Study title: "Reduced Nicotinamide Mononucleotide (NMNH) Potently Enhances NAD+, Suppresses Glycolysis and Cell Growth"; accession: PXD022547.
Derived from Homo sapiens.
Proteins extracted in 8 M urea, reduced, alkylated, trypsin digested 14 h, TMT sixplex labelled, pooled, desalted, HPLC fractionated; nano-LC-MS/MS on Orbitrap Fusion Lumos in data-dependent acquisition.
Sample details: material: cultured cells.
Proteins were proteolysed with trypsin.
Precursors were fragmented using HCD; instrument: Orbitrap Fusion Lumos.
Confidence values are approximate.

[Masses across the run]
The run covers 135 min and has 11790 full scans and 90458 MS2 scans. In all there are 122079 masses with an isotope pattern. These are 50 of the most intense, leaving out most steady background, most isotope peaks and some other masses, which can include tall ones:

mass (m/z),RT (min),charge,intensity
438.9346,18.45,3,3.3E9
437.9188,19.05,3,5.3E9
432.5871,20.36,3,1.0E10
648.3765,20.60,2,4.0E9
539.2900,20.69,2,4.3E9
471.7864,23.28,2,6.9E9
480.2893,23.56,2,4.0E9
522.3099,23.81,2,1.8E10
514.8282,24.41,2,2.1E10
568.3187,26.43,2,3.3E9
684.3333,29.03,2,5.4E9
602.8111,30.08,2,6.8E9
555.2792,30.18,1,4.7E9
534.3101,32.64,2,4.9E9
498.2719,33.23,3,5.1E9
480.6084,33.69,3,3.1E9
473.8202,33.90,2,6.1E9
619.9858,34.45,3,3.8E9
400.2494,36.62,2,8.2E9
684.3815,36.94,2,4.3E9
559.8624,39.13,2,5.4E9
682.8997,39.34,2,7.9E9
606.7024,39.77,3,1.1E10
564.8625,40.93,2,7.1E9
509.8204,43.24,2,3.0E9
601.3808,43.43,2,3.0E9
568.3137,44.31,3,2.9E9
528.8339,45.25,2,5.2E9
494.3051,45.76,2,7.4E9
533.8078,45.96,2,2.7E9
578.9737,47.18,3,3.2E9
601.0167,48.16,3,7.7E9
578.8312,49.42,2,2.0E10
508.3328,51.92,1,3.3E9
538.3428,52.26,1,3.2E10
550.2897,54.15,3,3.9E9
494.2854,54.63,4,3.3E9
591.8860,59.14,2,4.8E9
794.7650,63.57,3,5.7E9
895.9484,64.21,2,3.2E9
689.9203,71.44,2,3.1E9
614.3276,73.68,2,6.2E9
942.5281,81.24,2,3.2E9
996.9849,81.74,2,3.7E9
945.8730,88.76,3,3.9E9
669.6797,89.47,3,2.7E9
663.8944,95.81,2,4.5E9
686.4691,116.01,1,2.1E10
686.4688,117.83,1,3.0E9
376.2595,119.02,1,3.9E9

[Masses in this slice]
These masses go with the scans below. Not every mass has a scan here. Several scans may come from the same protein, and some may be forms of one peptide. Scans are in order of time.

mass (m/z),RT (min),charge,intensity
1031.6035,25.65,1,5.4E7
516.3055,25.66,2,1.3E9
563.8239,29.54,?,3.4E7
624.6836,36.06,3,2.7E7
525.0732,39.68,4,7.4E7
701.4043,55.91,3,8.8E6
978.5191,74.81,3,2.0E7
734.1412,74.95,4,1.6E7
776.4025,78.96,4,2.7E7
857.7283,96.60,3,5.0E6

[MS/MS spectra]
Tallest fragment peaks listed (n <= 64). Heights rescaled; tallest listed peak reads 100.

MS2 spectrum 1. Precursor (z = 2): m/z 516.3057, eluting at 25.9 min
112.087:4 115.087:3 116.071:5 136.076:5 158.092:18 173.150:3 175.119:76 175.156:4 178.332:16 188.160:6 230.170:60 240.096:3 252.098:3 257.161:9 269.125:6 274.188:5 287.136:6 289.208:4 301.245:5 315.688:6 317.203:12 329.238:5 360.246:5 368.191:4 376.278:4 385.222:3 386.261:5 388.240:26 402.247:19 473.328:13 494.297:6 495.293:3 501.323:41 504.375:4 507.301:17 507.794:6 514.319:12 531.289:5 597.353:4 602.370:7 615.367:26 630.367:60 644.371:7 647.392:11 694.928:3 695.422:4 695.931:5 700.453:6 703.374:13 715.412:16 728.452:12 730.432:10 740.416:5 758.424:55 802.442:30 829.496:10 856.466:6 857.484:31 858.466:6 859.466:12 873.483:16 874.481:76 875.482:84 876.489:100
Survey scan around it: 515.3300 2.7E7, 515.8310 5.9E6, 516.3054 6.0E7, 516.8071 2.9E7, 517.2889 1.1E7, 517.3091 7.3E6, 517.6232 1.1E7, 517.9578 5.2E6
Top hit: (+229.16)-SAIEQVR
Confidence: 99%
Also possible: none
Fragment assignments: imm. R-NH3 = 112.087, y1-NH3 = 158.092, y1 = 175.119, whole tag = 230.170, y2-NH3 = 257.161, y2 = 274.188, a1 = 289.208, b1 = 317.203, a2 = 360.246, y3-NH3 = 385.222, b2 = 388.240, y3 = 402.247, a3 = 473.328, b3 = 501.323, precursor-H2O++ = 507.301, precursor-NH3++ = 507.794, y4 = 531.289, a4 = 602.370, b4 = 630.367, y5 = 644.371, y6 = 715.412, a5 = 730.432, b5-H2O = 740.416, b5 = 758.424, a6 = 829.496, b6 = 857.484
Likely co-fragmented peptide: (+229.16)-VGQTIER, 2+, precursor 516.31. Ions: b2 = 386.261, b3 = 514.319, b4 = 615.367, y6 = 703.374, b5 = 728.452

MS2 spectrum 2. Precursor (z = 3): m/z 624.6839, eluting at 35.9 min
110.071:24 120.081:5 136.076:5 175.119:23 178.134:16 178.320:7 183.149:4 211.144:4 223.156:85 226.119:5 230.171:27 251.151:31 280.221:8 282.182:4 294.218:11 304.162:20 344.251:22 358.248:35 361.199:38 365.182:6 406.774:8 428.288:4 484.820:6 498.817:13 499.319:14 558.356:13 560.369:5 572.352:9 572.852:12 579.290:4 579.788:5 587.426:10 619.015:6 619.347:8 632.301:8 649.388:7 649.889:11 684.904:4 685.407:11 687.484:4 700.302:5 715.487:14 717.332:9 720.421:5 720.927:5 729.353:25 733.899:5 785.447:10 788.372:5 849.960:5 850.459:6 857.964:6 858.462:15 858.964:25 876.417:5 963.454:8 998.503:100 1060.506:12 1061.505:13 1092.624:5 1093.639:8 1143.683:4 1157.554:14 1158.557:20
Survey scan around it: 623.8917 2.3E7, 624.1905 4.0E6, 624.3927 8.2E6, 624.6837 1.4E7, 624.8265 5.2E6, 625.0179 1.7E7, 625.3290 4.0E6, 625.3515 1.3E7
Top hit: (+229.16)-K(+229.16)QPPSFPGAAEER
Confidence: 99%
Also possible: none
Fragment assignments: imm. F = 120.081, y1 = 175.119, PGA internal = 226.119, whole tag = 230.171, b1++ = 294.218, y2 = 304.162, b2++ = 358.248, y7++ = 365.182, b3++ = 406.774, b5++ = 498.817, b5++ isotope = 499.319, b6++ = 572.352, b6++ isotope = 572.852, y11++ = 579.290, y11++ isotope = 579.788, b1 = 587.426, precursor-NH3+++ = 619.015, precursor-NH3+++ isotope = 619.347, y6 = 632.301, b8++ = 649.388, b8++ isotope = 649.889, b9++ = 684.904, b2 = 715.487, b10++ = 720.421, b10++ isotope = 720.927, y7 = 729.353, y8 = 876.417, y9 = 963.454, y10 = 1060.506, y10 isotope = 1061.505, y11 = 1157.554, y11 isotope = 1158.557

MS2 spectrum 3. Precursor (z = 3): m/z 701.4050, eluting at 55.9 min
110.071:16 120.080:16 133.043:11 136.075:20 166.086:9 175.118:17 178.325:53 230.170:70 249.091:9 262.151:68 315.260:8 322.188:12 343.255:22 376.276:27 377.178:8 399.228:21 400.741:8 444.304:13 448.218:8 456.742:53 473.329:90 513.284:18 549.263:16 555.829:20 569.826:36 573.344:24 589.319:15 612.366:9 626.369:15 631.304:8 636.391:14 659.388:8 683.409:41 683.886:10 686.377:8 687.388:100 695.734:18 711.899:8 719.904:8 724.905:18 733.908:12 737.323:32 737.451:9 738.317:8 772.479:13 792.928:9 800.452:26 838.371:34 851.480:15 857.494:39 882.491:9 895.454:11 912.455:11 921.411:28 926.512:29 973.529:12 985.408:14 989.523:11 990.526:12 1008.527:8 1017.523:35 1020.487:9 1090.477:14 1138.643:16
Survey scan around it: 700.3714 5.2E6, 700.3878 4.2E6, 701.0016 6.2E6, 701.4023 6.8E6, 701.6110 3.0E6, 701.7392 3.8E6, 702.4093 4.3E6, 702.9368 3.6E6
Top hit: (+229.16)-QARPDDLLINTYPK(+229.16)
Confidence: 99%
Also possible: none
Fragment assignments: imm. Y = 136.075, whole tag = 230.170, y1 = 376.276, b5++ = 399.228, b6++ = 456.742, y2 = 473.329, b7++ = 513.284, b8++ = 569.826, b9++ = 626.369, y3 = 636.391, precursor-NH3+++ = 695.734, b11-H2O++ = 724.905, b11++ = 733.908, y5 = 851.480, b6-NH3 = 895.454, b7-NH3 = 1008.527, b8 = 1138.643

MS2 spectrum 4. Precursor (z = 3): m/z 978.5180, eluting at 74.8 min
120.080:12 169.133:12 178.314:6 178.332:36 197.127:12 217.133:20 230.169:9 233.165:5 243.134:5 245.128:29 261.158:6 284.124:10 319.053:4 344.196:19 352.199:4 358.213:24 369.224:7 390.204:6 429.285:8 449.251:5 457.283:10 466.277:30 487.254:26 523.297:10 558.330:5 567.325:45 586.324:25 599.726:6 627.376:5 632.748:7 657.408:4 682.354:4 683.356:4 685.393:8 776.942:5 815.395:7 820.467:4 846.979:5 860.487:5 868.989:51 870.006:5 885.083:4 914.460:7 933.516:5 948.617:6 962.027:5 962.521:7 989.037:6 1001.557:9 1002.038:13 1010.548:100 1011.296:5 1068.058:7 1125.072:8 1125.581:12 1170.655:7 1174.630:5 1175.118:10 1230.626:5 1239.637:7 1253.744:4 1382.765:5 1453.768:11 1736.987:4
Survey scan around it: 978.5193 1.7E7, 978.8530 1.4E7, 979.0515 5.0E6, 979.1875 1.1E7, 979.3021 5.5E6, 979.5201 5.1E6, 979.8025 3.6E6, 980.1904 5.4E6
Top hit: VPFLEVNDPGEPSGLETLK(+229.16)DTPPPR
Confidence: 99%
Also possible: none
Fragment assignments: imm. F = 120.080, a2 = 169.133, b2 = 197.127, PF-CO internal = 217.133, whole tag = 230.169, FL-CO internal = 233.165, LE internal = 243.134, PF internal = 245.128, FL internal = 261.158, PGE internal = 284.124, b3 = 344.196, y3-NH3 = 352.199, PFL internal = 358.213, y3 = 369.224, FLE internal = 390.204, a4 = 429.285, y4-NH3 = 449.251, b4 = 457.283, y4 = 466.277, PFLE internal = 487.254, a5 = 558.330, y5 = 567.325, b5 = 586.324, y9++ = 627.376, y6 = 682.354, b6 = 685.393, y12++ = 776.942, y13++ = 820.467, y14-NH3++ = 860.487, y14++ = 868.989, b8 = 914.460, y15++ = 933.516, y16++ = 962.027, y16++ isotope = 962.521, y17-H2O++ = 1001.557, y17-NH3++ = 1002.038, y17++ = 1010.548, y18++ = 1068.058, y19++ = 1125.072, y19++ isotope = 1125.581, y20++ = 1174.630, b20-H2O++ = 1175.118, y21-NH3++ = 1230.626, y9 = 1253.744, y10 = 1382.765, y14 = 1736.987

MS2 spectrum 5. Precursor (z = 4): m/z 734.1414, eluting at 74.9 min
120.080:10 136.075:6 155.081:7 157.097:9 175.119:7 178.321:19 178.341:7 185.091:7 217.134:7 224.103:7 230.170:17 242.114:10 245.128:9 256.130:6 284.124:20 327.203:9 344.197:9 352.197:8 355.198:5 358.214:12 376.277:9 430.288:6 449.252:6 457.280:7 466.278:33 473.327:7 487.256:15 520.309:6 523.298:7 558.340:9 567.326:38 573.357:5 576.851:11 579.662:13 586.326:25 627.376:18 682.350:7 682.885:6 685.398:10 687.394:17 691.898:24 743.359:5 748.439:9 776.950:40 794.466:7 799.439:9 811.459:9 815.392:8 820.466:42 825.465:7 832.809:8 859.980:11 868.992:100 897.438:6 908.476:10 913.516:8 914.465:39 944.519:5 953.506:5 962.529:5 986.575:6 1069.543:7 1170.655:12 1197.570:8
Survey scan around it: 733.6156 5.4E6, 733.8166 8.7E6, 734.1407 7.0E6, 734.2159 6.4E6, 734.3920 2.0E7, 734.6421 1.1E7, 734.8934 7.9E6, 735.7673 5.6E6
The same neutral mass as scan 4, in a different charge state and at about the same time. The peaks in common include that scan's b8, y4, y5, y6, y9++, y12++, y13++ and y14++.
Top hit: VPFLEVNDPGEPSGLETLK(+229.16)DTPPPR
Confidence: 99%
Also possible: none
Fragment assignments: imm. F = 120.080, PG internal = 155.081, PS-CO internal = 157.097, y1 = 175.119, PS internal = 185.091, PF-CO internal = 217.134, PSG-H2O internal = 224.103, whole tag = 230.170, PSG internal = 242.114, PF internal = 245.128, PGE internal = 284.124, b3 = 344.197, y3-NH3 = 352.197, PSGL internal = 355.198, PFL internal = 358.214, y4-NH3 = 449.252, b4 = 457.280, y4 = 466.278, PFLE internal = 487.256, y7++ = 520.309, y5 = 567.326, y8++ = 576.851, y14+++ = 579.662, b5 = 586.326, y9++ = 627.376, y6 = 682.350, y10-H2O++ = 682.885, b6 = 685.398, y10++ = 691.898, y11++ = 748.439, y12++ = 776.950, b7 = 799.439, y13-H2O++ = 811.459, y13++ = 820.466, y14-H2O++ = 859.980, y14++ = 868.992, b8-NH3 = 897.438, b8 = 914.465, y16-NH3++ = 953.506, b11 = 1197.570

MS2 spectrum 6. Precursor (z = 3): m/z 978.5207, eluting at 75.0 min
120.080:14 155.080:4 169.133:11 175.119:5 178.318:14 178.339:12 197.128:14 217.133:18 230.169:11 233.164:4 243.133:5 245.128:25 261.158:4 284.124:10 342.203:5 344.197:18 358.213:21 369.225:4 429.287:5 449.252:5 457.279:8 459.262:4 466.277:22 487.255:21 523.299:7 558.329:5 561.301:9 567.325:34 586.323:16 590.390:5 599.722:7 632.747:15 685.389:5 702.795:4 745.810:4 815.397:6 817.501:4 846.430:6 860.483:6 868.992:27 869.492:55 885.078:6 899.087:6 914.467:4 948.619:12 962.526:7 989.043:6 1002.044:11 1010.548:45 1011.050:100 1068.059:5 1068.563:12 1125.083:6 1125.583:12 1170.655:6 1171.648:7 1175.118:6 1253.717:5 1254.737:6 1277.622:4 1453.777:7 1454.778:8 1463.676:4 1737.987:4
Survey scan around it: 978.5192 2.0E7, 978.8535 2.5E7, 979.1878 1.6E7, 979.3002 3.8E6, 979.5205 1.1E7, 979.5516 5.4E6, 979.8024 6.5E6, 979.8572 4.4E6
The same neutral mass as scan 5, in a different charge state and at about the same time. Shared peaks include that scan's b4, b5, b6, b8, y1, y4, y5 and y14++.
Top hit: VPFLEVNDPGEPSGLETLK(+229.16)DTPPPR
Confidence: 99%
Also possible: none
Fragment assignments: imm. F = 120.080, a2 = 169.133, y1 = 175.119, b2 = 197.128, whole tag = 230.169, PGE internal = 284.124, LEV internal = 342.203, b3 = 344.197, PFL internal = 358.213, y3 = 369.225, a4 = 429.287, y4-NH3 = 449.252, b4 = 457.279, y4 = 466.277, PFLE internal = 487.255, a5 = 558.329, y5 = 567.325, b5 = 586.323, b6 = 685.389, y14-NH3++ = 860.483, y14++ = 868.992, y14++ isotope = 869.492, b8 = 914.467, y17-NH3++ = 1002.044, y17++ = 1010.548, y17++ isotope = 1011.050, y18++ = 1068.059, y18++ isotope = 1068.563, y19++ = 1125.083, y19++ isotope = 1125.583, b20-H2O++ = 1175.118

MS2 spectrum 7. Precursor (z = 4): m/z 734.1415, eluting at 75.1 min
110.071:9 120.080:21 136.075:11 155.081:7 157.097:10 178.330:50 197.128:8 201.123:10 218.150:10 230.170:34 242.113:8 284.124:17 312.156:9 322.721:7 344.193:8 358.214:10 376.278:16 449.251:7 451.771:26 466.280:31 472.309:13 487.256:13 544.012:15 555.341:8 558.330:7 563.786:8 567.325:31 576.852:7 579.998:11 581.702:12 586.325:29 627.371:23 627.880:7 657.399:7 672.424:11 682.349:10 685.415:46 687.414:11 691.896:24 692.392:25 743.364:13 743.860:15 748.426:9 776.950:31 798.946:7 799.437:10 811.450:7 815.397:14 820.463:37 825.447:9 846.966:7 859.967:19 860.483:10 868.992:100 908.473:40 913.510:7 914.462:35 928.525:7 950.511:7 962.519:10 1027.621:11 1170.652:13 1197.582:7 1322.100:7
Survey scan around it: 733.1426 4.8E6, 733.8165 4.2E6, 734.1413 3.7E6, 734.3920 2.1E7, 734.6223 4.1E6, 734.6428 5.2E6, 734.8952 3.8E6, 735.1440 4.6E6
The same precursor as scan 5 and at about the same time. Shared peaks include that scan's y6, y8++, y9++, y10++, y11++, y12++, y13++ and y14++.
Top hit: VPFLEVNDPGEPSGLETLK(+229.16)DTPPPR
Confidence: 99%
Also possible: none
Fragment assignments: imm. F = 120.080, PG internal = 155.081, b2 = 197.128, whole tag = 230.170, PSG internal = 242.113, PGE internal = 284.124, b3 = 344.193, PFL internal = 358.214, y4-NH3 = 449.251, y4 = 466.280, PFLE internal = 487.256, a5 = 558.330, y5 = 567.325, y8++ = 576.852, b5 = 586.325, y9++ = 627.371, y6 = 682.349, y10++ = 691.896, y10++ isotope = 692.392, y11++ = 748.426, y12++ = 776.950, b7 = 799.437, y13-H2O++ = 811.450, y13++ = 820.463, y14-NH3++ = 860.483, y14++ = 868.992, b8 = 914.462, b11 = 1197.582

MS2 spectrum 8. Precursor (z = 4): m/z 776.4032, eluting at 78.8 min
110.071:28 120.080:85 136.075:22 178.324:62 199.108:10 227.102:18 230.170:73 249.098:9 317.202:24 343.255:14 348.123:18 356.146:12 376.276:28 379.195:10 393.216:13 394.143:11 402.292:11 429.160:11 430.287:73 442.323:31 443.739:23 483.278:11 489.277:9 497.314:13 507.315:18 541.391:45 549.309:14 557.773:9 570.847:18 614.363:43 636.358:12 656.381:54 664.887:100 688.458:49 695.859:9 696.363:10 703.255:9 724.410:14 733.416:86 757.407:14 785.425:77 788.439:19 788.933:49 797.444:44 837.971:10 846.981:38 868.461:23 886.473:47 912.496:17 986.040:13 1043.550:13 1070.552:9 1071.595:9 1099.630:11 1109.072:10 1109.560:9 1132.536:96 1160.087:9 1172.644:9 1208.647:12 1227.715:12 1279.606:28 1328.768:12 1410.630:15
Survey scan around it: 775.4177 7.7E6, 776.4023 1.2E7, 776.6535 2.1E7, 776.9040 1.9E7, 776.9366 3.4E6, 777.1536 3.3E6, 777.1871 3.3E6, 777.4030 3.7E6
Top hit: (+229.16)-SLPEETMDFMVQHTSFK(+229.16)EMK(+229.16)
Confidence: 99%
Also possible: none
Fragment assignments: imm. H = 110.071, imm. F = 120.080, PE-CO internal = 199.108, PE internal = 227.102, whole tag = 230.170, b1 = 317.202, TMD internal = 348.123, PEE internal = 356.146, y1 = 376.276, MDF internal = 394.143, a2 = 402.292, b2 = 430.287, y8+++ = 489.277, y4++ = 497.314, y2 = 507.315, y5++ = 570.847, y6++ = 614.363, y3 = 636.358, b4 = 656.381, y7++ = 664.887, y8-H2O++ = 724.410, y8++ = 733.416, b5 = 785.425, y9-H2O++ = 788.439, y9-NH3++ = 788.933, y9++ = 797.444, y10-H2O++ = 837.971, y10++ = 846.981, b6-H2O = 868.461, b6 = 886.473, y11++ = 912.496, y12++ = 986.040, y13++ = 1043.550, y14++ = 1109.072, b8 = 1132.536, y6 = 1227.715, b9 = 1279.606, y7 = 1328.768

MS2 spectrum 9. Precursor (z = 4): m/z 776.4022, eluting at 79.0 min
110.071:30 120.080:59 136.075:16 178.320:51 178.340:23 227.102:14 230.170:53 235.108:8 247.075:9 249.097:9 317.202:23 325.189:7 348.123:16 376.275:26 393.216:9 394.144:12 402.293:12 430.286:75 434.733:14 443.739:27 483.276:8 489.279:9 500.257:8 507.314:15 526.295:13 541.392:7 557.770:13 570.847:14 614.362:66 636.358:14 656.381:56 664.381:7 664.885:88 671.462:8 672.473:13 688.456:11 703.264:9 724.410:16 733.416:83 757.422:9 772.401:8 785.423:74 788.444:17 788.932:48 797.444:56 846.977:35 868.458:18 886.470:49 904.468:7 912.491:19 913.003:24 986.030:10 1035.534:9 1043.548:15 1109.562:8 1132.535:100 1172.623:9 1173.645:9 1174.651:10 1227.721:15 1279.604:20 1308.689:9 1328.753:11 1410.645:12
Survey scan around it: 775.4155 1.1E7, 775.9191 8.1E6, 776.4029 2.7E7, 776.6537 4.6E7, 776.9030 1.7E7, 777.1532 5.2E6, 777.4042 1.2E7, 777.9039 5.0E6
Same precursor as scan 8 and at about the same time. Recurring here: that scan's y7++, y8++, y8+++, y9++, y10++, y11++, y12++ and y13++.
Top hit: (+229.16)-SLPEETMDFMVQHTSFK(+229.16)EMK(+229.16)
Confidence: 99%
Also possible: none
Fragment assignments: imm. H = 110.071, imm. F = 120.080, PE internal = 227.102, whole tag = 230.170, SF internal = 235.108, MD internal = 247.075, b1 = 317.202, TMD internal = 348.123, y1 = 376.275, MDF internal = 394.144, a2 = 402.293, b2 = 430.286, y8+++ = 489.279, y2 = 507.314, y5++ = 570.847, y6++ = 614.362, y3 = 636.358, b4 = 656.381, y7++ = 664.885, PEETMD internal = 703.264, y8-H2O++ = 724.410, y8++ = 733.416, b5 = 785.423, y9-H2O++ = 788.444, y9-NH3++ = 788.932, y9++ = 797.444, y10++ = 846.977, b6-H2O = 868.458, b6 = 886.470, y11++ = 912.491, y12++ = 986.030, y13++ = 1043.548, b8 = 1132.535, y6 = 1227.721, b9 = 1279.604, y7 = 1328.753, b10 = 1410.645

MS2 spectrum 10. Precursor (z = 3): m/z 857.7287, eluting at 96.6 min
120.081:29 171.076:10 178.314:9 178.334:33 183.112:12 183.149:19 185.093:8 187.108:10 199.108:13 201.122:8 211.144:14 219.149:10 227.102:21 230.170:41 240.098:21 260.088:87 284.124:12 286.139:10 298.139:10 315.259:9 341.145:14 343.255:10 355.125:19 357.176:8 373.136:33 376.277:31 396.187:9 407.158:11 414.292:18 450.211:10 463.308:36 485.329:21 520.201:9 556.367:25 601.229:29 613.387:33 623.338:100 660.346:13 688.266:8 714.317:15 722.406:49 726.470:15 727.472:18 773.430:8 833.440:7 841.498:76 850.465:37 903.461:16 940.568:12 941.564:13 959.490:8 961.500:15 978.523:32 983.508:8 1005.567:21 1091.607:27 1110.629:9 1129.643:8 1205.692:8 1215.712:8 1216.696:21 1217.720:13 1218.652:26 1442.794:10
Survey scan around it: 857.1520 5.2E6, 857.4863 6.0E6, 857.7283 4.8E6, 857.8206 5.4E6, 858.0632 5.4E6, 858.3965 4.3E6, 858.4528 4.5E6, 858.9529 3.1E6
Top hit: (+42.01)-ASGDFC(+57.02)SPGEGMEILQQVC(+57.02)SK(+229.16)
Confidence: 90%
Also possible: none
Fragment assignments: imm. F = 120.081, whole tag = 230.170, b3-H2O = 240.098, SGD internal = 260.088, PGE internal = 284.124, PGEG internal = 341.145, b4-H2O = 355.125, b4 = 373.136, y1 = 376.277, SGDF internal = 407.158, y2 = 463.308, b5 = 520.201, PGEGME internal = 601.229, y3 = 623.338, y4 = 722.406, y5-NH3 = 833.440, y5 = 850.465, y6-NH3 = 961.500, y6 = 978.523, y7 = 1091.607

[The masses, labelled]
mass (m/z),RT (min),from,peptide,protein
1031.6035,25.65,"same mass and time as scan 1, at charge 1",(+229.16)-SAIEQVR,GTF3C1
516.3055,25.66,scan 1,(+229.16)-SAIEQVR,GTF3C1
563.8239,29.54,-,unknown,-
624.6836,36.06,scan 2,(+229.16)-K(+229.16)QPPSFPGAAEER,GTF3C1
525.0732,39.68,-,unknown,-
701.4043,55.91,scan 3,(+229.16)-QARPDDLLINTYPK(+229.16),SULT1A3
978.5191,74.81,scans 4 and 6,VPFLEVNDPGEPSGLETLK(+229.16)DTPPPR,SULT1A3
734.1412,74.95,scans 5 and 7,VPFLEVNDPGEPSGLETLK(+229.16)DTPPPR,SULT1A3
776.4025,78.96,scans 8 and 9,(+229.16)-SLPEETMDFMVQHTSFK(+229.16)EMK(+229.16),SULT1A3
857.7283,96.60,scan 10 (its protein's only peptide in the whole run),(+42.01)-ASGDFC(+57.02)SPGEGMEILQQVC(+57.02)SK(+229.16),HAUS4 (rests on one peptide)

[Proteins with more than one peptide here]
- Scans 1 and 2: 2 peptides of General transcription factor 3C polypeptide 1 (GTF3C1, Q12789). These scans cover residues 530-542 and 705-711 of its 2109 residues.
- Scans 3, 4, 5, 6, 7, 8 and 9: 3 peptides of Sulfotransferase 1A3 (SULT1A3, P0DMM9). These scans cover residues 35-48, 79-103 and 214-233 of its 295 residues.